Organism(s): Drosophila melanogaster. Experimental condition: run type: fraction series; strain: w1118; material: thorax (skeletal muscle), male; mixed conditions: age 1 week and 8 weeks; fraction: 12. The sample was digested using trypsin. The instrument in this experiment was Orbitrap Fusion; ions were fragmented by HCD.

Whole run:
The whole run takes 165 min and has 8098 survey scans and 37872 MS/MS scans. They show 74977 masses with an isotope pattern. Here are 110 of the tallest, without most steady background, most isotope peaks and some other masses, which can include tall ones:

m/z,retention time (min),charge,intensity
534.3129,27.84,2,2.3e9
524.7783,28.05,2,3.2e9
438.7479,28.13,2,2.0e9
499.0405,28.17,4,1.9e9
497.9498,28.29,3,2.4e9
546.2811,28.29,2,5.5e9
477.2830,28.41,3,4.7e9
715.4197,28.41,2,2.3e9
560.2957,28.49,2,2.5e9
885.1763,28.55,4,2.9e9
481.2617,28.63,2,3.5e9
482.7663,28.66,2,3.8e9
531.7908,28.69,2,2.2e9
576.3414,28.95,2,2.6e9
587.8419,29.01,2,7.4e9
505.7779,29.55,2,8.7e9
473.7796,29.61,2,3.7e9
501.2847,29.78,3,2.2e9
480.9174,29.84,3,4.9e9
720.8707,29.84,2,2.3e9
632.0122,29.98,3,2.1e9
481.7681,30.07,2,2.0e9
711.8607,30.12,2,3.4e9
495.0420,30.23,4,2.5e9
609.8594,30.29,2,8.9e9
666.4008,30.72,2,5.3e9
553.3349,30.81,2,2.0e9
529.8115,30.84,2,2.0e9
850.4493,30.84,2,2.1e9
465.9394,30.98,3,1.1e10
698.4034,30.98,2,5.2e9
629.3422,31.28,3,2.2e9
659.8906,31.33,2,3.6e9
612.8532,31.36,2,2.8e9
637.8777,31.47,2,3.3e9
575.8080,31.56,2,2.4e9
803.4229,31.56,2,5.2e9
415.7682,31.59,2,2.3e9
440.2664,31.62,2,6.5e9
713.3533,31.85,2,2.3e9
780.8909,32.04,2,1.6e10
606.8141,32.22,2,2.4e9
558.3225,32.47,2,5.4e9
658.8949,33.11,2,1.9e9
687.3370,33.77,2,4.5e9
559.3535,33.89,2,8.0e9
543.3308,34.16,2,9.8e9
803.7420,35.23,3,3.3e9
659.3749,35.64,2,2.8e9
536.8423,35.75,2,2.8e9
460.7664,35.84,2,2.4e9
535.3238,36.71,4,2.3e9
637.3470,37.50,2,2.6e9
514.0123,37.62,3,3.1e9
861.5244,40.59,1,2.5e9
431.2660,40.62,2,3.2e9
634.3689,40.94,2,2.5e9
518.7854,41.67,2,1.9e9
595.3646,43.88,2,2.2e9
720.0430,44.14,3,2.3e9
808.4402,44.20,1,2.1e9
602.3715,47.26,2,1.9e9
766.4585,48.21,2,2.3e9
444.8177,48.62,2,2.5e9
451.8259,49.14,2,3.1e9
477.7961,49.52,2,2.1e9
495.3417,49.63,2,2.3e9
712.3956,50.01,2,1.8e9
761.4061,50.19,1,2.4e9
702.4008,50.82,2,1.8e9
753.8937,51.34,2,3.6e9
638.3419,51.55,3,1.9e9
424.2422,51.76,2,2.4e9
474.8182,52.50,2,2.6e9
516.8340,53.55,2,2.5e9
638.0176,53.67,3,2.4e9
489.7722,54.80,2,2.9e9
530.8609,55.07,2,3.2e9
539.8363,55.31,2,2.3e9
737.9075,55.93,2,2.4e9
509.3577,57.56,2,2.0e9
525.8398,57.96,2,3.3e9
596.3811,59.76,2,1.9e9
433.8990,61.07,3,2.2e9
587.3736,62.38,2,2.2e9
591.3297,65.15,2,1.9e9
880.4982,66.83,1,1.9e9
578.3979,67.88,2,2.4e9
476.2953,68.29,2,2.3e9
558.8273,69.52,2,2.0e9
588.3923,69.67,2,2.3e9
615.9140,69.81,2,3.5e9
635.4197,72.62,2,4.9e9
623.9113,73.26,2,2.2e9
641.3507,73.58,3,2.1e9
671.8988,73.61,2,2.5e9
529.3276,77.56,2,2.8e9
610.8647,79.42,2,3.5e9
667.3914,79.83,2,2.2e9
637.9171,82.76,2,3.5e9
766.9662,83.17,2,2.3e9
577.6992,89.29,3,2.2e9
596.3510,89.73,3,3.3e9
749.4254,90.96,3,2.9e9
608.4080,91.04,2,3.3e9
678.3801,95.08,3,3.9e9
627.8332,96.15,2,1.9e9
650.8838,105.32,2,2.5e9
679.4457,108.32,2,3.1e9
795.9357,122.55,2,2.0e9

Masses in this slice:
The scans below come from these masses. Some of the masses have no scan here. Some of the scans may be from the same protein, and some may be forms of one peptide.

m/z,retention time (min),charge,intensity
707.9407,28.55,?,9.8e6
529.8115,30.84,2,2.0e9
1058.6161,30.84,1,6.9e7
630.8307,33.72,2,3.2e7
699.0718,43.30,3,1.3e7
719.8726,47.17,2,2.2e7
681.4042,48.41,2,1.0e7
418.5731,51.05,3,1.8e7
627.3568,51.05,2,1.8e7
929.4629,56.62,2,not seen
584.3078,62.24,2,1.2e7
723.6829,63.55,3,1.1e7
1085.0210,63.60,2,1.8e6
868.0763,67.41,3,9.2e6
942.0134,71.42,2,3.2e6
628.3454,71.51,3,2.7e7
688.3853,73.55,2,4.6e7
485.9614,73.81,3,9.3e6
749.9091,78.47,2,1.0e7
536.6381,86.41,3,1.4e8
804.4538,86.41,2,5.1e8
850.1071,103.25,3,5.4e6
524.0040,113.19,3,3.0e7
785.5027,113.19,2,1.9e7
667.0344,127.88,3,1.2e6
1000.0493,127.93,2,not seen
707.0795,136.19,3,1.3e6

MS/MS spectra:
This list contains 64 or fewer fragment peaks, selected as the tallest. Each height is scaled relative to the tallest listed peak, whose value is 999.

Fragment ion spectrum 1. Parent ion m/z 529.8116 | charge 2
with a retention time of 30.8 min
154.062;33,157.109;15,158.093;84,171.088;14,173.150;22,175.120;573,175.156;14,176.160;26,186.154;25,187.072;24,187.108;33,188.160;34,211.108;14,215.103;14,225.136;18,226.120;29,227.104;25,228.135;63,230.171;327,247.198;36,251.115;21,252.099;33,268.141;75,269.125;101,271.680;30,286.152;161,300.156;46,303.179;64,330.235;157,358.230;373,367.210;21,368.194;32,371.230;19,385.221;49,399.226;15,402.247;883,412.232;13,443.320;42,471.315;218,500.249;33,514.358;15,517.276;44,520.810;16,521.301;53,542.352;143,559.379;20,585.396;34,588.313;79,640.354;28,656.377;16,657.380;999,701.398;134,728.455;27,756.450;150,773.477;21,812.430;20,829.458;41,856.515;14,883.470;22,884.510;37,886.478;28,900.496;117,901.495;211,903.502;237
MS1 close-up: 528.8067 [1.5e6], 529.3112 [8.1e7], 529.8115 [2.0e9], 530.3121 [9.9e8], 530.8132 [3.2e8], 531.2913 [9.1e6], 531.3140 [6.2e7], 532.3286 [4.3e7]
Peak identities: 175.120 [y1 +R]; 303.179 [y2 +Q]; 402.247 [y3 +V]; 517.276 [y4 +D]; 588.313 [y5 +A]; 701.398 [y6 +L]; 358.230 [b1 +(+229.16)-Q]; 471.315 [b2 +L]; 542.352 [b3 +A]; 657.380 [b4 +D]; 756.450 [b5 +V]; 884.510 [b6 +Q]; 157.109 [y1-H2O]; 158.093 [y1-NH3]; 286.152 [y2-NH3]; 385.221 [y3-NH3]; 500.249 [y4-NH3]; 640.354 [b4-NH3]; 330.235 [a1]; 443.320 [a2]; 514.358 [a3]; 728.455 [a5]; 856.515 [a6]; 520.810 [parent-H2O++]; 521.301 [parent-NH3++]; 187.072 [internal AD]; 187.108 [internal DV-CO]; 215.103 [internal DV]; 228.135 [internal VQ]; 300.156 [internal LAD]; 399.226 [internal LADV]; 230.171 [whole tag]
What it could be: {"(+229.16)-QLADVQR": "high"}

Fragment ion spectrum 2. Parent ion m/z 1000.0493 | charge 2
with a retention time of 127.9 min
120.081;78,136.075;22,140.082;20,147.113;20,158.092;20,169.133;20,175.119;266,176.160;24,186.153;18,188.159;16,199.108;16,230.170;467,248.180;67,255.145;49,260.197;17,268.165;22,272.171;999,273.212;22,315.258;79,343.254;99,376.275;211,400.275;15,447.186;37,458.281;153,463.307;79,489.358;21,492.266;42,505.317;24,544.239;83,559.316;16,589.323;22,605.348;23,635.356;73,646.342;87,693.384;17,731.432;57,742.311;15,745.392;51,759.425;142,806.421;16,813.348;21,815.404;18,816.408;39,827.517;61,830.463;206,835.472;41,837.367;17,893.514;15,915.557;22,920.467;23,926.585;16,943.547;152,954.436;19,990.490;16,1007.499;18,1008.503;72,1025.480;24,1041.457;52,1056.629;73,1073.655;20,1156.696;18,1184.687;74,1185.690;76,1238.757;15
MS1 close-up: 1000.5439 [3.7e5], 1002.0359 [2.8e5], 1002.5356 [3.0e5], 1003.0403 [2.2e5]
Peak identities: 175.119 [y1 +R]; 272.171 [y2 +P]; 815.404 [y7]; 343.254 [b1 +(+229.16)-L]; 458.281 [b2 +D]; 589.323 [b3 +M]; 646.342 [b4 +G]; 759.425 [b5 +L]; 830.463 [b6 +A]; 943.547 [b7 +L]; 1056.629 [b8 +L]; 1184.687 [b9 +Q]; 158.092 [y1-NH3]; 255.145 [y2-NH3]; 315.258 [a1]; 731.432 [a5]; 915.557 [a7]; 1156.696 [a9]; 447.186 [internal PAYD]; 544.239 [internal PPAYD]; 136.075 [Y immonium]; 230.170 [whole tag]; 1185.690 [b9 13C]
What it could be: {"(+229.16)-LDMGLALLQPPAYDPR": "high"}

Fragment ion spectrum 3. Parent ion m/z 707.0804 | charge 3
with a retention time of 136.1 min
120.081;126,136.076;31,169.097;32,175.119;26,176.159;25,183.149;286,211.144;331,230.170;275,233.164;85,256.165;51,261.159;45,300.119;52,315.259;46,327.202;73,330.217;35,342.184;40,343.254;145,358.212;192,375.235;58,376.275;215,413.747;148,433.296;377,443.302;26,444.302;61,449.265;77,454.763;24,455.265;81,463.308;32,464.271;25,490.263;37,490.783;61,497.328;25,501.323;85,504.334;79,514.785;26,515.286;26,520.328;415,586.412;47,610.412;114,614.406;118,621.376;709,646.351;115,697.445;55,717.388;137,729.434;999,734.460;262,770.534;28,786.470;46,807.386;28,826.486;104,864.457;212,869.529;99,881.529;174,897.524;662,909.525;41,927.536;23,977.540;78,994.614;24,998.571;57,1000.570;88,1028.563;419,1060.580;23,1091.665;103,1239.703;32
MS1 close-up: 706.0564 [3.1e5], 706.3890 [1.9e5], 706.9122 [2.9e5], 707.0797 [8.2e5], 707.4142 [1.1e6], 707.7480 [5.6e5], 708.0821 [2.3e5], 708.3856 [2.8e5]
Peak identities: 376.275 [y1 +K(+229.16)]; 433.296 [y2 +G]; 520.328 [y3 +S]; 621.376 [y4 +T]; 734.460 [y5 +I]; 881.529 [y6 +F]; 994.614 [y7 +L]; 1091.665 [y8 +P]; 343.254 [b1 +(+229.16)-I]; 444.302 [b2 +T]; 501.323 [b3 +G]; 614.406 [b4 +L]; 729.434 [b5 +D]; 826.486 [b6 +P]; 897.524 [b7 +A]; 1028.563 [b8 +M]; 315.259 [a1]; 586.412 [a4]; 869.529 [a7]; 1000.570 [a8]; 169.097 [internal PA]; 183.149 [internal PL-CO]; 211.144 [internal PL]; 233.164 [internal LF-CO]; 261.159 [internal LF]; 342.184 [internal MPL]; 358.212 [internal PLF]; 120.081 [F immonium]; 230.170 [whole tag]
What it could be: {"(+229.16)-ITGLDPAMPLFITSGK(+229.16)": "high"}
Probably mixed in: (+229.16)-LPGISETAM(+15.99)IFAGVDVTR (3+), giving 175.119 [y1]; 375.235 [y3]; 490.263 [y4]; 497.328 [b3]; 610.412 [b4]; 646.351 [y6]; 697.445 [b5]; 717.388 [y7]; 864.457 [y8]; 927.536 [b7]; 977.540 [y9]; 998.571 [b8]

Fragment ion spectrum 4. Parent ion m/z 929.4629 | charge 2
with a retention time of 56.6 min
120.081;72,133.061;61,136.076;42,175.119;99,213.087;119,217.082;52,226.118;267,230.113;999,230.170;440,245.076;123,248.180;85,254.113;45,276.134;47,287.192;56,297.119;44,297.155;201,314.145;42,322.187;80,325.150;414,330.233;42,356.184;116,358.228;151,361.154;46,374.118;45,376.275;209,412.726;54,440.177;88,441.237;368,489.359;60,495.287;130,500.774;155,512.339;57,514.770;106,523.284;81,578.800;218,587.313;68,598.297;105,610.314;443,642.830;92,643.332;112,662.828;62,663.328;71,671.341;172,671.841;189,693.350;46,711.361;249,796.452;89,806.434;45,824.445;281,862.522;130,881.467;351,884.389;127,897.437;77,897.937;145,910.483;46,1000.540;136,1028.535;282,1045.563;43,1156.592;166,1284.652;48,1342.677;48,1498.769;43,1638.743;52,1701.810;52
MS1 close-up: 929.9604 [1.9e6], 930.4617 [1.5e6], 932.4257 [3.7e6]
Peak identities: 133.061 [y1 +N]; 230.113 [y2 +P]; 361.154 [y3 +M]; 358.228 [b1 +(+229.16)-Q]; 495.287 [b2 +H]; 610.314 [b3 +D]; 711.361 [b4 +T]; 824.445 [b5 +L]; 881.467 [b6 +G]; 1028.535 [b7 +F]; 514.770 [b7++]; 1156.592 [b8 +Q]; 578.800 [b8++]; 1284.652 [b9 +Q]; 642.830 [b9++]; 671.341 [b10++ +G]; 213.087 [y2-NH3]; 693.350 [b4-H2O]; 806.434 [b5-H2O]; 662.828 [b10-NH3++]; 330.233 [a1]; 796.452 [a5]; 1000.540 [a7]; 217.082 [internal DT]; 276.134 [internal FQ]; 314.145 [internal QQG]; 120.081 [F immonium]; 230.170 [whole tag]; 643.332 [b9++ 13C]; 663.328 [b10-NH3++ 13C]; 671.841 [b10++ 13C]
What it could be: {"(+229.16)-QHDTLGFQQGVGMPN": "high"}

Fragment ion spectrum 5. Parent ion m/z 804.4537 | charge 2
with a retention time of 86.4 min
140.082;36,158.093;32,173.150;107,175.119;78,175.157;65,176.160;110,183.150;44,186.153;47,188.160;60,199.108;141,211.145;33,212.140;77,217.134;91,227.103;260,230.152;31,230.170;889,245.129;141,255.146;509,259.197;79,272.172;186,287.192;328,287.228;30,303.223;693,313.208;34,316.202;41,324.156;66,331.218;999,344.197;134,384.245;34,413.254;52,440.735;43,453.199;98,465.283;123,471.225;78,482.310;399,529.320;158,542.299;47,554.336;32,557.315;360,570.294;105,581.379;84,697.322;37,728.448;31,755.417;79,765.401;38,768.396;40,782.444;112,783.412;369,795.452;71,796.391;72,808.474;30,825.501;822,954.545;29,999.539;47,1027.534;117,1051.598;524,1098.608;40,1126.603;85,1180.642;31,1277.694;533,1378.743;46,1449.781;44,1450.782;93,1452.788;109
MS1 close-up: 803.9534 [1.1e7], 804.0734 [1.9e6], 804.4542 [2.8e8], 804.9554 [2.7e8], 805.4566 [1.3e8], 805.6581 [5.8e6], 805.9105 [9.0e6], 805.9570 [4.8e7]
Peak identities: 175.119 [y1 +R]; 272.172 [y2 +P]; 482.310 [y4 +PL]; 581.379 [y5 +V]; 728.448 [y6 +F]; 825.501 [y7 +P]; 413.254 [y7++]; 954.545 [y8 +E]; 1051.598 [y9 +P]; 1180.642 [y10 +E]; 1277.694 [y11 +P]; 331.218 [b1 +(+229.16)-T]; 557.315 [b3 +PE]; 783.412 [b5 +PE]; 1027.534 [b7 +PF]; 1126.603 [b8 +V]; 158.093 [y1-NH3]; 255.146 [y2-NH3]; 465.283 [y4-NH3]; 808.474 [y7-NH3]; 765.401 [b5-H2O]; 303.223 [a1]; 529.320 [a3]; 755.417 [a5]; 999.539 [a7]; 1098.608 [a8]; 795.452 [parent-H2O++]; 183.150 [internal PL-CO]; 199.108 [internal PE-CO]; 211.145 [internal PL]; 217.134 [internal PF-CO]; 227.103 [internal PE]; 245.129 [internal PF]; 324.156 [internal PEP]; 344.197 [internal PFV]; 453.199 [internal PEPE]; 471.225 [internal PEPF]; 554.336 [internal PFVPL]; 570.294 [internal PEPFV]; 697.322 [internal PEPEPF]; 230.170 [whole tag]
What it could be: {"(+229.16)-TPEPEPFVPLPR": "high"}

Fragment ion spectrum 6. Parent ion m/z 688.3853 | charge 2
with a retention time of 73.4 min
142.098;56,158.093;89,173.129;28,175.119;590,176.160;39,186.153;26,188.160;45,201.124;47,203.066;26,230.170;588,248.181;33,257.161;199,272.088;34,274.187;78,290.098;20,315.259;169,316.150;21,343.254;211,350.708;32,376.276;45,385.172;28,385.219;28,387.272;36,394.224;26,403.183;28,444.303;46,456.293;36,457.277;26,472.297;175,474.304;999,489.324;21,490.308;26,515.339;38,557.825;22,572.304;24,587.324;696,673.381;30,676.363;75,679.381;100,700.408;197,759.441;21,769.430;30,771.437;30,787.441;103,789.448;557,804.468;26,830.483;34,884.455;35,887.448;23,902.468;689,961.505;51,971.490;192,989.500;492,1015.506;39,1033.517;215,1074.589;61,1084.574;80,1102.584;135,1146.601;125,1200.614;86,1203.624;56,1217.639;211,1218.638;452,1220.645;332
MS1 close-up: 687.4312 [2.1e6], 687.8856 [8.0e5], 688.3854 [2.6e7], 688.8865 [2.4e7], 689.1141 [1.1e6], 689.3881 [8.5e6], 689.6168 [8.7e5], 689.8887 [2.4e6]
Peak identities: 175.119 [y1 +R]; 274.187 [y2 +V]; 387.272 [y3 +I]; 474.304 [y4 +S]; 676.363 [y6 +SD]; 789.448 [y7 +L]; 1033.517 [y9 +ED]; 343.254 [b1 +(+229.16)-L]; 472.297 [b2 +E]; 587.324 [b3 +D]; 700.408 [b4 +L]; 787.441 [b5 +S]; 902.468 [b6 +D]; 989.500 [b7 +S]; 1102.584 [b8 +I]; 158.093 [y1-NH3]; 257.161 [y2-NH3]; 456.293 [y4-H2O]; 457.277 [y4-NH3]; 572.304 [y5-NH3]; 771.437 [y7-H2O]; 887.448 [y8-NH3]; 1015.506 [y9-H2O]; 769.430 [b5-H2O]; 884.455 [b6-H2O]; 971.490 [b7-H2O]; 1084.574 [b8-H2O]; 315.259 [a1]; 444.303 [a2]; 759.441 [a5]; 961.505 [a7]; 1074.589 [a8]; 679.381 [parent-H2O++]; 173.129 [internal LS-CO]; 201.124 [internal LS]; 203.066 [internal SD]; 272.088 [internal SDS-H2O]; 290.098 [internal SDS]; 316.150 [internal DLS]; 403.183 [internal LSDS]; 230.170 [whole tag]
What it could be: {"(+229.16)-LEDLSDSIVR": "high"}

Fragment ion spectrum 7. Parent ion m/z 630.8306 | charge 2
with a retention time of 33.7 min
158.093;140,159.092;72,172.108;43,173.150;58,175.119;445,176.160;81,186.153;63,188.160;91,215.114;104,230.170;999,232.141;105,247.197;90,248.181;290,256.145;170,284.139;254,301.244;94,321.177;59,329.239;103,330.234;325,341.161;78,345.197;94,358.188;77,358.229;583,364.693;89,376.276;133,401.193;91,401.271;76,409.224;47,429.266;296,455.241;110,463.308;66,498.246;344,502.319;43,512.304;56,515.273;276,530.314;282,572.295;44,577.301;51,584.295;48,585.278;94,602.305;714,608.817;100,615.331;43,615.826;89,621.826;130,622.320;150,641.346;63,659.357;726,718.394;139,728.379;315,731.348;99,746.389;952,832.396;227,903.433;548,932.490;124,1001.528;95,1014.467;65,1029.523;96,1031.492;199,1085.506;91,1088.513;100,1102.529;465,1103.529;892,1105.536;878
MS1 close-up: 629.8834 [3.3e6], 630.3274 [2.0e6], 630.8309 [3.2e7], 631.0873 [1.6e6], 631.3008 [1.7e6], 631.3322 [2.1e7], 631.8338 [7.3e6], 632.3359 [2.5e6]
Peak identities: 175.119 [y1 +R]; 232.141 [y2 +G]; 515.273 [y4 +PW]; 602.305 [y5 +S]; 731.348 [y6 +E]; 832.396 [y7 +T]; 903.433 [y8 +A]; 358.229 [b1 +(+229.16)-Q]; 429.266 [b2 +A]; 530.314 [b3 +T]; 659.357 [b4 +E]; 746.389 [b5 +S]; 1029.523 [b7 +PW]; 158.093 [y1-NH3]; 215.114 [y2-NH3]; 401.193 [y3-NH3]; 498.246 [y4-NH3]; 584.295 [y5-H2O]; 585.278 [y5-NH3]; 512.304 [b3-H2O]; 641.346 [b4-H2O]; 728.379 [b5-H2O]; 330.234 [a1]; 401.271 [a2]; 502.319 [a3]; 718.394 [a5]; 1001.528 [a7]; 621.826 [parent-H2O++]; 622.320 [parent-NH3++]; 256.145 [internal PW-CO]; 284.139 [internal PW]; 341.161 [internal PWG]; 159.092 [W immonium]; 230.170 [whole tag]
What it could be: {"(+229.16)-QATESPWGR": "high"}

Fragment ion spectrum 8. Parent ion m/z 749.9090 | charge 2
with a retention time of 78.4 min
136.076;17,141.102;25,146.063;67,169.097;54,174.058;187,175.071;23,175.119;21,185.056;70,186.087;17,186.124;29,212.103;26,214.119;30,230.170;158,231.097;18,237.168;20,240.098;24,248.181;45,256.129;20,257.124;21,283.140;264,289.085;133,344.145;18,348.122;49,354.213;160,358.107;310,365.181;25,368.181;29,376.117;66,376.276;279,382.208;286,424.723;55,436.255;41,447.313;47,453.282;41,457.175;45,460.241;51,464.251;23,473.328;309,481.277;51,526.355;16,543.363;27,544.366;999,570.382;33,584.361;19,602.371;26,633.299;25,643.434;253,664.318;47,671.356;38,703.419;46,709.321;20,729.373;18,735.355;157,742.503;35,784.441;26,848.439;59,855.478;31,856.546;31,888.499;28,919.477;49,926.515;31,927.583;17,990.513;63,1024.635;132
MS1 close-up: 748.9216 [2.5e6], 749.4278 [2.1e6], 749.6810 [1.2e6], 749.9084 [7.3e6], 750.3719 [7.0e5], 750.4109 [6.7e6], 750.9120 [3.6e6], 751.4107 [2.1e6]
Peak identities: 376.276 [y1 +K(+229.16)]; 447.313 [y2 +A]; 544.366 [y3 +P]; 643.434 [y4 +V]; 742.503 [y5 +V]; 856.546 [y6 +N]; 927.583 [y7 +A]; 1024.635 [y8 +P]; 174.058 [b1 +(+42.01)-M]; 289.085 [b2 +D]; 376.117 [b3 +S]; 526.355 [y3-H2O]; 358.107 [b3-H2O]; 457.175 [b4-H2O]; 146.063 [a1]; 348.122 [a3]; 141.102 [internal PA-CO]; 169.097 [internal PA]; 186.087 [internal AN]; 186.124 [internal NV-CO]; 214.119 [internal NV]; 283.140 [internal PAN]; 382.208 [internal VPAN]; 481.277 [internal PANVV]; 230.170 [whole tag]
What it could be: {"(+42.01)-MDSVPANVVPAK(+229.16)": "high"}

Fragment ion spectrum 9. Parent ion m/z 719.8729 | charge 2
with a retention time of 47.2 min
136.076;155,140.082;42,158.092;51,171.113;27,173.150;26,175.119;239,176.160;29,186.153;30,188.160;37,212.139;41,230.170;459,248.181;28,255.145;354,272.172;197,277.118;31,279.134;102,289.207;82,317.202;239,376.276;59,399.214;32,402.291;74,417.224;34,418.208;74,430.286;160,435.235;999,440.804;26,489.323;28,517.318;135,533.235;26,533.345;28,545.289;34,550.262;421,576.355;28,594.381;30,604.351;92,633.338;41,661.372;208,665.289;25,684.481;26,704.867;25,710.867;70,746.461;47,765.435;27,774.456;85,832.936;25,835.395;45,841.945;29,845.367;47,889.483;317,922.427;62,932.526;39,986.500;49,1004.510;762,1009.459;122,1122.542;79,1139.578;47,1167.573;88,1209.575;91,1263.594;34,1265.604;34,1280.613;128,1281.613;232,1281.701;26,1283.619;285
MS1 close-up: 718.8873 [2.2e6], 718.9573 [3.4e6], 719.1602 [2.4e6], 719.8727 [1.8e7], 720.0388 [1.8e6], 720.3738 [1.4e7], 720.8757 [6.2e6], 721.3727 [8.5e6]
Peak identities: 175.119 [y1 +R]; 272.172 [y2 +P]; 435.235 [y3 +Y]; 550.262 [y4 +D]; 665.289 [y5 +D]; 835.395 [y7 +GL]; 922.427 [y8 +S]; 1009.459 [y9 +S]; 1122.542 [y10 +L]; 317.202 [b1 +(+229.16)-S]; 430.286 [b2 +L]; 517.318 [b3 +S]; 604.351 [b4 +S]; 661.372 [b5 +G]; 774.456 [b6 +L]; 889.483 [b7 +D]; 1004.510 [b8 +D]; 1167.573 [b9 +Y]; 158.092 [y1-NH3]; 255.145 [y2-NH3]; 417.224 [y3-H2O]; 533.235 [y4-NH3]; 986.500 [b8-H2O]; 289.207 [a1]; 402.291 [a2]; 489.323 [a3]; 576.355 [a4]; 746.461 [a6]; 1139.578 [a9]; 710.867 [parent-H2O++]; 171.113 [internal GL]; 136.076 [Y immonium]; 230.170 [whole tag]
What it could be: {"(+229.16)-SLSSGLDDYPR": "high"}

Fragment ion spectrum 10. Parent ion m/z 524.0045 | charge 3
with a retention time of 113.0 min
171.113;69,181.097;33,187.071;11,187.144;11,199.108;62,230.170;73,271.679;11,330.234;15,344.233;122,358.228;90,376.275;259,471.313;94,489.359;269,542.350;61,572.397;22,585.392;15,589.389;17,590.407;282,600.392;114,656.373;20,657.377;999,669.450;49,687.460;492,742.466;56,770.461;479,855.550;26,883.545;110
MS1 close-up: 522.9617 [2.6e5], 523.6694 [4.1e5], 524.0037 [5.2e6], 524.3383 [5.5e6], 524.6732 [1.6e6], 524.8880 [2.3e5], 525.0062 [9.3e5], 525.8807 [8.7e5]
Peak identities: 376.275 [y1 +K(+229.16)]; 489.359 [y2 +I]; 590.407 [y3 +T]; 687.460 [y4 +P]; 344.233 [y4++]; 358.228 [b1 +(+229.16)-Q]; 471.313 [b2 +L]; 542.350 [b3 +A]; 657.377 [b4 +D]; 770.461 [b5 +L]; 883.545 [b6 +L]; 572.397 [y3-H2O]; 669.450 [y4-H2O]; 330.234 [a1]; 742.466 [a5]; 855.550 [a6]; 171.113 [internal PT-CO]; 181.097 [internal PT-H2O]; 187.071 [internal AD]; 199.108 [internal PT]; 230.170 [whole tag]
What it could be: {"(+229.16)-QLADLLPTIK(+229.16)": "high"}

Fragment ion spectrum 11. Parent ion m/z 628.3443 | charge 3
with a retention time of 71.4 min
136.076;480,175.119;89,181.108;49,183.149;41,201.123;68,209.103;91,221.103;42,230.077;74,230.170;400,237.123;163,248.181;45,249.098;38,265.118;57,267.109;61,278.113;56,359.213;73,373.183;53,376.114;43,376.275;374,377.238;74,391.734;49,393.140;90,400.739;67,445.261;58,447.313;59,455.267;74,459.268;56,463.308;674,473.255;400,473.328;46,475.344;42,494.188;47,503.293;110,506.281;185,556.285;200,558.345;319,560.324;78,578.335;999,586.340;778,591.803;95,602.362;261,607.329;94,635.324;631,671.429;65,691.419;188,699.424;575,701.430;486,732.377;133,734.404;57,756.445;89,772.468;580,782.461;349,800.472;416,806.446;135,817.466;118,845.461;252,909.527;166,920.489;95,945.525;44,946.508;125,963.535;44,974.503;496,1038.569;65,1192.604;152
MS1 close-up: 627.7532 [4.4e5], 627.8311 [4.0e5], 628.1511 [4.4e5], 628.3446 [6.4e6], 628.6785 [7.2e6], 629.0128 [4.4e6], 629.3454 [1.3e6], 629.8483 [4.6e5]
Peak identities: 175.119 [y1 +R]; 503.293 [y4 +INT]; 602.362 [y5 +V]; 701.430 [y6 +V]; 772.468 [y7 +A]; 909.527 [y8 +H]; 455.267 [y8++]; 1038.569 [y9 +E]; 377.238 [b1 +(+229.16)-F]; 506.281 [b2 +E]; 635.324 [b3 +E]; 732.377 [b4 +P]; 845.461 [b5 +L]; 974.503 [b6 +E]; 556.285 [b7++ +H]; 591.803 [b8++ +A]; 373.183 [y3-NH3]; 607.329 [a3]; 817.466 [a5]; 946.508 [a6]; 230.170 [whole tag]
What it could be: {"(+229.16)-FEEPLEHAVVINTR": "high"}
Probably mixed in: (+229.16)-ENILTYNDIDSK(+229.16) (3+), giving 376.275 [y1]; 463.308 [y2]; 473.255 [b2]; 578.335 [y3]; 586.340 [b3]; 691.419 [y4]; 699.424 [b4]; 800.472 [b5]; 806.446 [y5]; 920.489 [y6]; 963.535 [b6]; 1192.604 [b8]

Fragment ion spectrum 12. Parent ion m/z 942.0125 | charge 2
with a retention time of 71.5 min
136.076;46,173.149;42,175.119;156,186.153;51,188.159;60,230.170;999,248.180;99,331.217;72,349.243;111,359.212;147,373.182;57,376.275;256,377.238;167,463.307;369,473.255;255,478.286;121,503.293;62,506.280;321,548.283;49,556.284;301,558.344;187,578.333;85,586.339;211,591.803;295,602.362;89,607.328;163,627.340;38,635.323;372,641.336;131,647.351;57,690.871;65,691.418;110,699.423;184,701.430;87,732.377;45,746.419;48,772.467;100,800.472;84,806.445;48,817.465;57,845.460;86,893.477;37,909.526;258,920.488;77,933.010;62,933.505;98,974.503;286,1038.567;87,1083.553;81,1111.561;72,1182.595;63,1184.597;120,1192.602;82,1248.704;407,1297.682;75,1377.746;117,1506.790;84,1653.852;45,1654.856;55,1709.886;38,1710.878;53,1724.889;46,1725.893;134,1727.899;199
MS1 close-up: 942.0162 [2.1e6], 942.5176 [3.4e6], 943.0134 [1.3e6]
Same neutral mass as scan 11, in a different charge state and at about the same time. The peaks in common include that scan's b8++, y1, y4, y5, y6, y7, y8 and y9.
Peak identities: 175.119 [y1 +R]; 503.293 [y4 +INT]; 602.362 [y5 +V]; 701.430 [y6 +V]; 772.467 [y7 +A]; 909.526 [y8 +H]; 1038.567 [y9 +E]; 1248.704 [y11 +PL]; 1377.746 [y12 +E]; 1506.790 [y13 +E]; 377.238 [b1 +(+229.16)-F]; 506.280 [b2 +E]; 635.323 [b3 +E]; 732.377 [b4 +P]; 845.460 [b5 +L]; 974.503 [b6 +E]; 1111.561 [b7 +H]; 556.284 [b7++]; 1182.595 [b8 +A]; 591.803 [b8++]; 641.336 [b9++ +V]; 690.871 [b10++ +V]; 373.182 [y3-NH3]; 349.243 [a1]; 478.286 [a2]; 607.328 [a3]; 817.465 [a5]; 933.010 [parent-H2O++]; 933.505 [parent-NH3++]; 548.283 [internal PLEHA]; 647.351 [internal PLEHAV]; 230.170 [whole tag]
What it could be: {"(+229.16)-FEEPLEHAVVINTR": "high"}

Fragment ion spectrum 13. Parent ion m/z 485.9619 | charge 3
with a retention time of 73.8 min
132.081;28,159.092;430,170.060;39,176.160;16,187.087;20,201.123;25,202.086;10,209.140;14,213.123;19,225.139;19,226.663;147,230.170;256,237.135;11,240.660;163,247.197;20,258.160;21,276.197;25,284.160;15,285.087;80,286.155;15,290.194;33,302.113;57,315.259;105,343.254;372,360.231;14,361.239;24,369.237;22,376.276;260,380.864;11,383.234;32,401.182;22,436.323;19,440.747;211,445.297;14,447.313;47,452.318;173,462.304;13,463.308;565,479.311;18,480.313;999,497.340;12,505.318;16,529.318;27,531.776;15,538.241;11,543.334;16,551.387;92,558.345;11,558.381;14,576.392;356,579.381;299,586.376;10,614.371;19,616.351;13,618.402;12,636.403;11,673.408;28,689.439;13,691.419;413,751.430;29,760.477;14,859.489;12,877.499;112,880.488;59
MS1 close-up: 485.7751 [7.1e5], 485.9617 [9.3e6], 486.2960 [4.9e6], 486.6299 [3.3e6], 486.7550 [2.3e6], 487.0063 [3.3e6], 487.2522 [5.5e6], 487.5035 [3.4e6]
Peak identities: 376.276 [y1 +K(+229.16)]; 463.308 [y2 +S]; 576.392 [y3 +L]; 691.419 [y4 +D]; 877.499 [y5 +W]; 343.254 [b1 +(+229.16)-L]; 480.313 [b2 +H]; 240.660 [b2++]; 579.381 [b3 +V]; 290.194 [b3++]; 383.234 [b4++ +W]; 880.488 [b5 +D]; 440.747 [b5++]; 445.297 [y2-H2O]; 558.381 [y3-H2O]; 673.408 [y4-H2O]; 859.489 [y5-H2O]; 462.304 [b2-H2O]; 315.259 [a1]; 452.318 [a2]; 551.387 [a3]; 201.123 [internal LS]; 209.140 [internal HV-CO]; 237.135 [internal HV]; 258.160 [internal VW-CO]; 286.155 [internal VW]; 302.113 [internal WD]; 401.182 [internal VWD]; 538.241 [internal HVWD]; 159.092 [W immonium]; 230.170 [whole tag]
What it could be: {"(+229.16)-LHVWDLSK(+229.16)": "high"}

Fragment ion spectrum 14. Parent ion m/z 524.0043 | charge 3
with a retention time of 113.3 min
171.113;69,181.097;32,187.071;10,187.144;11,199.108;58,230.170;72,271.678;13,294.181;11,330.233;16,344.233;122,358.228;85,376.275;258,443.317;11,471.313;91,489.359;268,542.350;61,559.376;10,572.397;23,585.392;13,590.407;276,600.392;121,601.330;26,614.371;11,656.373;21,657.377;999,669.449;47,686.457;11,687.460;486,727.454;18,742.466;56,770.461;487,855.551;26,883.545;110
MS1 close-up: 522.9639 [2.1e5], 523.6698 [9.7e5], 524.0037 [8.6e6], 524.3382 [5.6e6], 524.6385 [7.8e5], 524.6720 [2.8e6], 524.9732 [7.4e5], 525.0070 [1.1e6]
The same precursor as scan 10 and at about the same time. Shared peaks include scan 10's b4, b5, b6, y1, y2, y3, y4 and y4++.
Peak identities: 376.275 [y1 +K(+229.16)]; 489.359 [y2 +I]; 590.407 [y3 +T]; 687.460 [y4 +P]; 344.233 [y4++]; 358.228 [b1 +(+229.16)-Q]; 471.313 [b2 +L]; 542.350 [b3 +A]; 657.377 [b4 +D]; 770.461 [b5 +L]; 883.545 [b6 +L]; 572.397 [y3-H2O]; 669.449 [y4-H2O]; 330.233 [a1]; 443.317 [a2]; 742.466 [a5]; 855.551 [a6]; 171.113 [internal PT-CO]; 181.097 [internal PT-H2O]; 187.071 [internal AD]; 199.108 [internal PT]; 230.170 [whole tag]
What it could be: {"(+229.16)-QLADLLPTIK(+229.16)": "high"}

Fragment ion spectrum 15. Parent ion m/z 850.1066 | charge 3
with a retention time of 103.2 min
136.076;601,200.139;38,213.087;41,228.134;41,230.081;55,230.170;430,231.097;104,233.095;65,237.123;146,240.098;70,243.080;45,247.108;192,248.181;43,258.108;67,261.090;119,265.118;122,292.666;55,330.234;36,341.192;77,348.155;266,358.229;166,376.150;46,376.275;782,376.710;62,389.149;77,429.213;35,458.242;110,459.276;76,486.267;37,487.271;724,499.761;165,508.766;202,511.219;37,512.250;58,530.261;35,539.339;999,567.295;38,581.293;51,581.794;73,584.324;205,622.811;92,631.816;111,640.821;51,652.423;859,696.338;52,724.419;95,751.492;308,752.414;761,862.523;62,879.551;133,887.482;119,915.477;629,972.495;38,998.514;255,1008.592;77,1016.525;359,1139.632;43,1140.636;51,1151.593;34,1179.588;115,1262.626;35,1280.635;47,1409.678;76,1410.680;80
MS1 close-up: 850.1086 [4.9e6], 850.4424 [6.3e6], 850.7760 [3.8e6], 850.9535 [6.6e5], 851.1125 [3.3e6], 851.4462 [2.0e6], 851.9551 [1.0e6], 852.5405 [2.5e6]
Peak identities: 376.275 [y1 +K(+229.16)]; 539.339 [y2 +Y]; 652.423 [y3 +L]; 751.492 [y4 +V]; 879.551 [y5 +Q]; 1008.592 [y6 +E]; 1139.632 [y7 +M]; 358.229 [b1 +(+229.16)-Q]; 487.271 [b2 +E]; 584.324 [b3 +P]; 752.414 [b5 +PA]; 915.477 [b6 +Y]; 1016.525 [b7 +T]; 1179.588 [b8 +Y]; 1280.635 [b9 +T]; 1409.678 [b10 +E]; 862.523 [y5-NH3]; 567.295 [b3-NH3]; 998.514 [b7-H2O]; 1262.626 [b9-H2O]; 330.234 [a1]; 459.276 [a2]; 724.419 [a5]; 887.482 [a6]; 1151.593 [a8]; 200.139 [internal QV-CO]; 213.087 [internal TE-H2O]; 228.134 [internal QV]; 231.097 [internal TE]; 233.095 [internal EM-CO]; 237.123 [internal YT-CO]; 240.098 [internal EQ-H2O]; 243.080 [internal EM-H2O]; 247.108 [internal YT-H2O]; 258.108 [internal EQ]; 261.090 [internal EM]; 265.118 [internal YT]; 389.149 [internal MEQ]; 429.213 [internal PPAY]; 530.261 [internal PPAYT]; 136.076 [Y immonium]; 230.170 [whole tag]; 1140.636 [y7 13C]; 1410.680 [b10 13C]
What it could be: {"(+229.16)-QEPPAYTYTEMEQVLYK(+229.16)": "high"}

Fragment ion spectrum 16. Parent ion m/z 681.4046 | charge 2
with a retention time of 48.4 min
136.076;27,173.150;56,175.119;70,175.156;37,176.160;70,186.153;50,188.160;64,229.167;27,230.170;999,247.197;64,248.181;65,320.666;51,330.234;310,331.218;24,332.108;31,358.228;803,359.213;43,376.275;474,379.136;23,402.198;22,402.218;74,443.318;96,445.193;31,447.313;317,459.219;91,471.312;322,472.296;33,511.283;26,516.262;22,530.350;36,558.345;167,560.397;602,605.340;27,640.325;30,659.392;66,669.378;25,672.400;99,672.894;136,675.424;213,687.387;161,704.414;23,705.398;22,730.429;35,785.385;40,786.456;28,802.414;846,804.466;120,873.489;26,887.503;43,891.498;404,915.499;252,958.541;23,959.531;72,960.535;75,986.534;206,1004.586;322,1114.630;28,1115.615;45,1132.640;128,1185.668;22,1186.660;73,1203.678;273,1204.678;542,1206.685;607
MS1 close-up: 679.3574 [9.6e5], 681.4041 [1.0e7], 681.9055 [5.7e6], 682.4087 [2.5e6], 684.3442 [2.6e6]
Peak identities: 376.275 [y1 +K(+229.16)]; 447.313 [y2 +A]; 560.397 [y3 +L]; 675.424 [y4 +D]; 804.466 [y5 +E]; 891.498 [y6 +S]; 1004.586 [y7 +L]; 358.228 [b1 +(+229.16)-Q]; 471.312 [b2 +L]; 558.345 [b3 +S]; 687.387 [b4 +E]; 802.414 [b5 +D]; 915.499 [b6 +L]; 986.534 [b7 +A]; 786.456 [y5-H2O]; 873.489 [y6-H2O]; 669.378 [b4-H2O]; 785.385 [b5-NH3]; 330.234 [a1]; 443.318 [a2]; 530.350 [a3]; 659.392 [a4]; 887.503 [a6]; 958.541 [a7]; 672.400 [parent-H2O++]; 672.894 [parent-NH3++]; 332.108 [internal SED]; 445.193 [internal LSED]; 230.170 [whole tag]
What it could be: {"(+229.16)-QLSEDLAK(+229.16)": "high"}

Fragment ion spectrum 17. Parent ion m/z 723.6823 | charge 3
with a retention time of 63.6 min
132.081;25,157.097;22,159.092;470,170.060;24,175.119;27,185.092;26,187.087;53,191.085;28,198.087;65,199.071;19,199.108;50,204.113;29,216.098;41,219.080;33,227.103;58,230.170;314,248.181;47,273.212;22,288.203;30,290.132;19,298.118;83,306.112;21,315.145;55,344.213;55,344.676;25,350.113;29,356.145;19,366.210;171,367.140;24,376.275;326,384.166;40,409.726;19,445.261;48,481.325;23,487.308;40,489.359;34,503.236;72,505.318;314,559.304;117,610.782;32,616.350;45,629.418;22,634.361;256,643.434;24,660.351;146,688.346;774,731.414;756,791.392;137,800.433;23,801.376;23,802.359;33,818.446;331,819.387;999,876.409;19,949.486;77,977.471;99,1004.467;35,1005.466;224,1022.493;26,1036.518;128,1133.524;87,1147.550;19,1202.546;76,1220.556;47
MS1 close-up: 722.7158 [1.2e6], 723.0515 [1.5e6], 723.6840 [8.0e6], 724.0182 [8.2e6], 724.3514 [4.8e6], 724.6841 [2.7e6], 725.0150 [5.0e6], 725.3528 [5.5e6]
Peak identities: 376.275 [y1 +K(+229.16)]; 505.318 [y2 +E]; 634.361 [y3 +E]; 731.414 [y4 +P]; 366.210 [y4++]; 818.446 [y5 +S]; 409.726 [y5++]; 949.486 [y6 +M]; 1036.518 [y7 +S]; 344.213 [b1 +(+229.16)-N]; 445.261 [b2 +T]; 559.304 [b3 +N]; 688.346 [b4 +E]; 819.387 [b5 +M]; 1005.466 [b6 +W]; 1133.524 [b7 +Q]; 1220.556 [b8 +S]; 487.308 [y2-H2O]; 616.350 [y3-H2O]; 800.433 [y5-H2O]; 1147.550 [y8-NH3]; 801.376 [b5-H2O]; 802.359 [b5-NH3]; 1202.546 [b8-H2O]; 660.351 [a4]; 791.392 [a5]; 977.471 [a6]; 157.097 [internal SP-CO]; 185.092 [internal SP]; 191.085 [internal SM-CO]; 198.087 [internal TN-H2O]; 199.108 [internal PE-CO]; 216.098 [internal TN]; 219.080 [internal SM]; 227.103 [internal PE]; 306.112 [internal SMS]; 315.145 [internal WQ]; 356.145 [internal PEE]; 159.092 [W immonium]; 230.170 [whole tag]
What it could be: {"(+229.16)-NTNEMWQSMSPEEK(+229.16)": "high"}

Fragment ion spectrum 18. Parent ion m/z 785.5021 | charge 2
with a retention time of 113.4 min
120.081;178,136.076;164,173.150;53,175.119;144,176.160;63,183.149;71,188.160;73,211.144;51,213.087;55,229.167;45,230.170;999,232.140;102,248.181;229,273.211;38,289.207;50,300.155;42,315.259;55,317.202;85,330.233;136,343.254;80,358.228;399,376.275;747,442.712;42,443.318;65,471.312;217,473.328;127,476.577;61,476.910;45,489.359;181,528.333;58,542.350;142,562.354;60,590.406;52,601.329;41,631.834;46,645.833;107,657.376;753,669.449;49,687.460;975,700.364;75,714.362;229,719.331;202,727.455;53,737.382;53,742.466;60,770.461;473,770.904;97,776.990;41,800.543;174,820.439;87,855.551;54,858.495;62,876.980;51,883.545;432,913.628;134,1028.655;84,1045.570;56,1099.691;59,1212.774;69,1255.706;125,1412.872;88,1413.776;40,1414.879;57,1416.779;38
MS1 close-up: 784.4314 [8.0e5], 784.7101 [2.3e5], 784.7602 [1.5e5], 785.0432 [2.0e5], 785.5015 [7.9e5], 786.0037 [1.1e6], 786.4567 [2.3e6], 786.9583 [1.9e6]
Same neutral mass as scan 14, in a different charge state and at about the same time. Recurring here: scan 14's b3, b4, b5, b6, y1, y2, y3 and y4.
Peak identities: 376.275 [y1 +K(+229.16)]; 489.359 [y2 +I]; 590.406 [y3 +T]; 687.460 [y4 +P]; 800.543 [y5 +L]; 913.628 [y6 +L]; 1028.655 [y7 +D]; 1099.691 [y8 +A]; 1212.774 [y9 +L]; 358.228 [b1 +(+229.16)-Q]; 471.312 [b2 +L]; 542.350 [b3 +A]; 657.376 [b4 +D]; 770.461 [b5 +L]; 883.545 [b6 +L]; 669.449 [y4-H2O]; 330.233 [a1]; 443.318 [a2]; 742.466 [a5]; 855.551 [a6]; 776.990 [parent-NH3++]; 183.149 [internal LP-CO]; 211.144 [internal LP]; 300.155 [internal LAD]; 230.170 [whole tag]
What it could be: {"(+229.16)-QLADLLPTIK(+229.16)": "high"}
Probably mixed in: (+229.16)-SPISLMIPITDR (2+), giving 175.119 [y1]; 601.329 [y5]; 727.455 [b5]; 858.495 [b6]; 1045.570 [y9]; 1255.706 [y11]

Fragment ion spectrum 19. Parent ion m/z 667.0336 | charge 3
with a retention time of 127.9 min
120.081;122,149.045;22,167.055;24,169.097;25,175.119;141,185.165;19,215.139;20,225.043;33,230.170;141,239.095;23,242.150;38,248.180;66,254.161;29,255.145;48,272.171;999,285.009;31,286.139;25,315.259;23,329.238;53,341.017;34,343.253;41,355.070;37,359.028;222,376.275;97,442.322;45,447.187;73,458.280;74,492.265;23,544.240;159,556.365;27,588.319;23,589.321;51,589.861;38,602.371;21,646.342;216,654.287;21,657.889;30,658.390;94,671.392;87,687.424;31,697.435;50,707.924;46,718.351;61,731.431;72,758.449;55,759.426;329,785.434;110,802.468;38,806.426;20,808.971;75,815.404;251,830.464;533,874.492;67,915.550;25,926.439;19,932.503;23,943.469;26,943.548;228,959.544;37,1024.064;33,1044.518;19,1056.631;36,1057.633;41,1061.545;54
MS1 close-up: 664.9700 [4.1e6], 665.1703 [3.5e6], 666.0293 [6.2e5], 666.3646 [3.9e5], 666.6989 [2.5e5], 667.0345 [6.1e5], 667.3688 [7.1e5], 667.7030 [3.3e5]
Same neutral mass as scan 2, in a different charge state and at about the same time. Recurring here: that scan's b4, b5, b6, b7, b8, y1, y2 and y7.
Peak identities: 175.119 [y1 +R]; 272.171 [y2 +P]; 718.351 [y6]; 815.404 [y7 +P]; 943.469 [y8 +Q]; 343.253 [b1 +(+229.16)-L]; 458.280 [b2 +D]; 589.321 [b3 +M]; 646.342 [b4 +G]; 759.426 [b5 +L]; 830.464 [b6 +A]; 943.548 [b7 +L]; 1056.631 [b8 +L]; 254.161 [y2-H2O]; 255.145 [y2-NH3]; 926.439 [y8-NH3]; 315.259 [a1]; 731.431 [a5]; 802.468 [a6]; 915.550 [a7]; 169.097 [internal PA]; 242.150 [internal LQ]; 447.187 [internal PAYD]; 544.240 [internal PPAYD]; 230.170 [whole tag]; 1057.633 [b8 13C]
What it could be: {"(+229.16)-LDMGLALLQPPAYDPR": "high"}

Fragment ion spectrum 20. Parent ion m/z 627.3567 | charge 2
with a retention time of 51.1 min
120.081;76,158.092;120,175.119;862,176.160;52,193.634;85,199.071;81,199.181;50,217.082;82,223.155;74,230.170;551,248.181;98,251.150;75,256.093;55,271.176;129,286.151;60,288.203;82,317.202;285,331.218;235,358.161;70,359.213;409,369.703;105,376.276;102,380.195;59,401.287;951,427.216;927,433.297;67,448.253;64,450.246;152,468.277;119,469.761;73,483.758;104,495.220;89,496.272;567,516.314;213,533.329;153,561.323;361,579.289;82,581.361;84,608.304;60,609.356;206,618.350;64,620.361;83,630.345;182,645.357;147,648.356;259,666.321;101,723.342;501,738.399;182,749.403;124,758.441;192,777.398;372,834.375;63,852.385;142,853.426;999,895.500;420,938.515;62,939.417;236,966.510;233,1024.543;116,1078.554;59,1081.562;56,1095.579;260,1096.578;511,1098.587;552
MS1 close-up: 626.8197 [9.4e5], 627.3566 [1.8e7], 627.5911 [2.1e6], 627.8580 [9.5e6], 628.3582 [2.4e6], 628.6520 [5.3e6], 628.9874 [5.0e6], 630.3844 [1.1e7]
Peak identities: 175.119 [y1 +R]; 288.203 [y2 +L]; 401.287 [y3 +L]; 516.314 [y4 +D]; 645.357 [y5 +E]; 758.441 [y6 +I]; 895.500 [y7 +H]; 448.253 [y7++]; 359.213 [b1 +(+229.16)-E]; 496.272 [b2 +H]; 609.356 [b3 +I]; 738.399 [b4 +E]; 369.703 [b4++]; 853.426 [b5 +D]; 427.216 [b5++]; 966.510 [b6 +L]; 483.758 [b6++]; 158.092 [y1-NH3]; 271.176 [y2-NH3]; 331.218 [a1]; 468.277 [a2]; 581.361 [a3]; 938.515 [a6]; 618.350 [parent-H2O++]; 223.155 [internal HI-CO]; 251.150 [internal HI]; 358.161 [internal IED]; 380.195 [internal HIE]; 495.220 [internal HIED]; 230.170 [whole tag]
What it could be: {"(+229.16)-EHIEDLLR": "high"}

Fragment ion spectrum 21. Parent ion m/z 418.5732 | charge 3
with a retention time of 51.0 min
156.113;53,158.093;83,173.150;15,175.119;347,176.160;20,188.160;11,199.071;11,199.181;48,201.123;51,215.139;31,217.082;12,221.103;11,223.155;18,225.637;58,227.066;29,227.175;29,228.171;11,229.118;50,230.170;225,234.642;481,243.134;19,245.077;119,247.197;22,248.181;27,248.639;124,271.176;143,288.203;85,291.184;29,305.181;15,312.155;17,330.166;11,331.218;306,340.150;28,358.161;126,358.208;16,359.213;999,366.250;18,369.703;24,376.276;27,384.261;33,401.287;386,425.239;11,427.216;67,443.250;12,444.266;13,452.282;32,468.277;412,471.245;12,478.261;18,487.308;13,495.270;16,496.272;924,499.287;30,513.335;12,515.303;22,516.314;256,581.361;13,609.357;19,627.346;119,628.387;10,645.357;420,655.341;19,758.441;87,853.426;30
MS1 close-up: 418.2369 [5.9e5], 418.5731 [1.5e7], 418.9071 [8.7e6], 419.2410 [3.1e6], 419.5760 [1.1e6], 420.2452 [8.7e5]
Same neutral mass as scan 20, in a different charge state and at about the same time. Shared peaks include that scan's b5, b5++, y1, y2, y3, y4, y5 and y6.
Peak identities: 175.119 [y1 +R]; 288.203 [y2 +L]; 401.287 [y3 +L]; 516.314 [y4 +D]; 645.357 [y5 +E]; 758.441 [y6 +I]; 359.213 [b1 +(+229.16)-E]; 496.272 [b2 +H]; 248.639 [b2++]; 609.357 [b3 +I]; 305.181 [b3++]; 369.703 [b4++ +E]; 853.426 [b5 +D]; 427.216 [b5++]; 158.093 [y1-NH3]; 271.176 [y2-NH3]; 384.261 [y3-NH3]; 499.287 [y4-NH3]; 627.346 [y5-H2O]; 478.261 [b2-H2O]; 331.218 [a1]; 468.277 [a2]; 581.361 [a3]; 199.181 [internal LL-CO]; 201.123 [internal DL-CO]; 215.139 [internal IE-CO]; 217.082 [internal ED-CO]; 227.066 [internal ED-H2O]; 227.175 [internal LL]; 229.118 [internal DL]; 243.134 [internal IE]; 245.077 [internal ED]; 340.150 [internal IED-H2O]; 358.161 [internal IED]; 471.245 [internal IEDL]; 230.170 [whole tag]
What it could be: {"(+229.16)-EHIEDLLR": "high"}

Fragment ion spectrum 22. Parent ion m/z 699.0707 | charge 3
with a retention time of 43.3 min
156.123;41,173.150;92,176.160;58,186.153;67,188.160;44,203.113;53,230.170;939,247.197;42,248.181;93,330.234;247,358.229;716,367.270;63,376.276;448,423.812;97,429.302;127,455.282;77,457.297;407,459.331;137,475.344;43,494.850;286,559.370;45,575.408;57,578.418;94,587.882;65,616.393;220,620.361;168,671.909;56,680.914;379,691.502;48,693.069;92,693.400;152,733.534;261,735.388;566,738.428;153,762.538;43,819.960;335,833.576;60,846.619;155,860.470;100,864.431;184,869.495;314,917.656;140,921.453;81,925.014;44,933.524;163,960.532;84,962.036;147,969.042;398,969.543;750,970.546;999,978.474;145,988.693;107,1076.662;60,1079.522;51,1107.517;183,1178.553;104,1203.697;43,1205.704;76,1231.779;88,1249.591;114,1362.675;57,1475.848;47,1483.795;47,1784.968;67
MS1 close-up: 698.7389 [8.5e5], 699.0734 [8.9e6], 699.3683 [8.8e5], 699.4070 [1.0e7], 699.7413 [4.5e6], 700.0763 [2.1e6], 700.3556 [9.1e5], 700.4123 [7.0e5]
Peak identities: 376.276 [y1 +K(+229.16)]; 733.534 [y2 +K(+229.16)]; 367.270 [y2++]; 846.619 [y3 +I]; 423.812 [y3++]; 917.656 [y4 +A]; 459.331 [y4++]; 988.693 [y5 +A]; 494.850 [y5++]; 559.370 [y6++ +E]; 587.882 [y7++ +G]; 1231.779 [y8 +G]; 616.393 [y8++]; 680.914 [y9++ +E]; 1475.848 [y10 +D]; 738.428 [y10++]; 819.960 [y11++ +Y]; 869.495 [y12++ +V]; 358.229 [b1 +(+229.16)-Q]; 457.297 [b2 +V]; 620.361 [b3 +Y]; 735.388 [b4 +D]; 864.431 [b5 +E]; 921.453 [b6 +G]; 978.474 [b7 +G]; 1107.517 [b8 +E]; 1178.553 [b9 +A]; 1249.591 [b10 +A]; 1362.675 [b11 +I]; 860.470 [b12++ +K(+229.16)]; 671.909 [y9-H2O++]; 330.234 [a1]; 429.302 [a2]; 1079.522 [a8]; 693.069 [parent-H2O+++]; 693.400 [parent-NH3+++]; 230.170 [whole tag]
What it could be: {"(+229.16)-QVYDEGGEAAIK(+229.16)K(+229.16)": "high"}

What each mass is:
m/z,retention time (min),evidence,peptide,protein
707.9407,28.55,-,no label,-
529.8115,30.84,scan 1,(+229.16)-QLADVQR,Zasp67
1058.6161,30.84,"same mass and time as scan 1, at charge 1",(+229.16)-QLADVQR,Zasp67
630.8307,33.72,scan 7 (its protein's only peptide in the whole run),(+229.16)-QATESPWGR,Der-1 (rests on one peptide)
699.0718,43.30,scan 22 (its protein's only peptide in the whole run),(+229.16)-QVYDEGGEAAIK(+229.16)K(+229.16),Droj2 (rests on one peptide)
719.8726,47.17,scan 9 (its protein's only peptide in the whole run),(+229.16)-SLSSGLDDYPR,Mannosyl-oligosaccharide glucosidase (A9UNC0) (rests on one peptide)
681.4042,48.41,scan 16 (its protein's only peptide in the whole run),(+229.16)-QLSEDLAK(+229.16),Abca3 (rests on one peptide)
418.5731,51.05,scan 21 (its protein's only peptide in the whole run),(+229.16)-EHIEDLLR,alien (rests on one peptide)
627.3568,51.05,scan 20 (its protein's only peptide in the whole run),(+229.16)-EHIEDLLR,alien (rests on one peptide)
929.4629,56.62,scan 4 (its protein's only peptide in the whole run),(+229.16)-QHDTLGFQQGVGMPN,Coa7 (rests on one peptide)
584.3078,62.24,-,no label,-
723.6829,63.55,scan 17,(+229.16)-NTNEMWQSMSPEEK(+229.16),Fatty acyl-CoA reductase (Q9VG86)
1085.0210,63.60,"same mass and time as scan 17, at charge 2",(+229.16)-NTNEMWQSMSPEEK(+229.16),Fatty acyl-CoA reductase (Q9VG86)
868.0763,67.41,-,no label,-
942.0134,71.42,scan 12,(+229.16)-FEEPLEHAVVINTR,Fatty acyl-CoA reductase (Q9VG86)
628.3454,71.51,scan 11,(+229.16)-FEEPLEHAVVINTR,Fatty acyl-CoA reductase (Q9VG86)
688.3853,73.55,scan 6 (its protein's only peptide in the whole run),(+229.16)-LEDLSDSIVR,bai (rests on one peptide)
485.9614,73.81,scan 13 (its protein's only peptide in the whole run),(+229.16)-LHVWDLSK(+229.16),Caf1-55 (rests on one peptide)
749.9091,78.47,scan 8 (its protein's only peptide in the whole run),(+42.01)-MDSVPANVVPAK(+229.16),GH19585p (Q7JWR4) (rests on one peptide)
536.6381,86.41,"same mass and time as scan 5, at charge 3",(+229.16)-TPEPEPFVPLPR,Zasp67
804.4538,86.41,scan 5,(+229.16)-TPEPEPFVPLPR,Zasp67
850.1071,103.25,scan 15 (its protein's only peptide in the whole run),(+229.16)-QEPPAYTYTEMEQVLYK(+229.16),MIP21737p (D5SHT7) (rests on one peptide)
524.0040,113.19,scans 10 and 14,(+229.16)-QLADLLPTIK(+229.16),Zasp67
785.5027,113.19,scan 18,(+229.16)-QLADLLPTIK(+229.16),Zasp67
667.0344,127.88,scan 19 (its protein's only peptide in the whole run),(+229.16)-LDMGLALLQPPAYDPR,Nepl14 (rests on one peptide)
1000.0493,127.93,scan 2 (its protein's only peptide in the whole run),(+229.16)-LDMGLALLQPPAYDPR,Nepl14 (rests on one peptide)
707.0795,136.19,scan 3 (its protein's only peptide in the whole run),(+229.16)-ITGLDPAMPLFITSGK(+229.16),IP11746p (Q4V646) (rests on one peptide)

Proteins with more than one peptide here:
- Scans 1, 5, 10, 14 and 18: 3 peptides of Z band alternatively spliced PDZ-motif protein 67, isoform G (Zasp67, Q9VT49). These scans cover residues 131-142, 448-454 and 476-485 of its 730 residues.
- Scans 11, 12 and 17: 2 peptides of Fatty acyl-CoA reductase (anon-WO0140519.58, Q9VG86). These scans cover residues 117-130 and 411-424 of its 501 residues.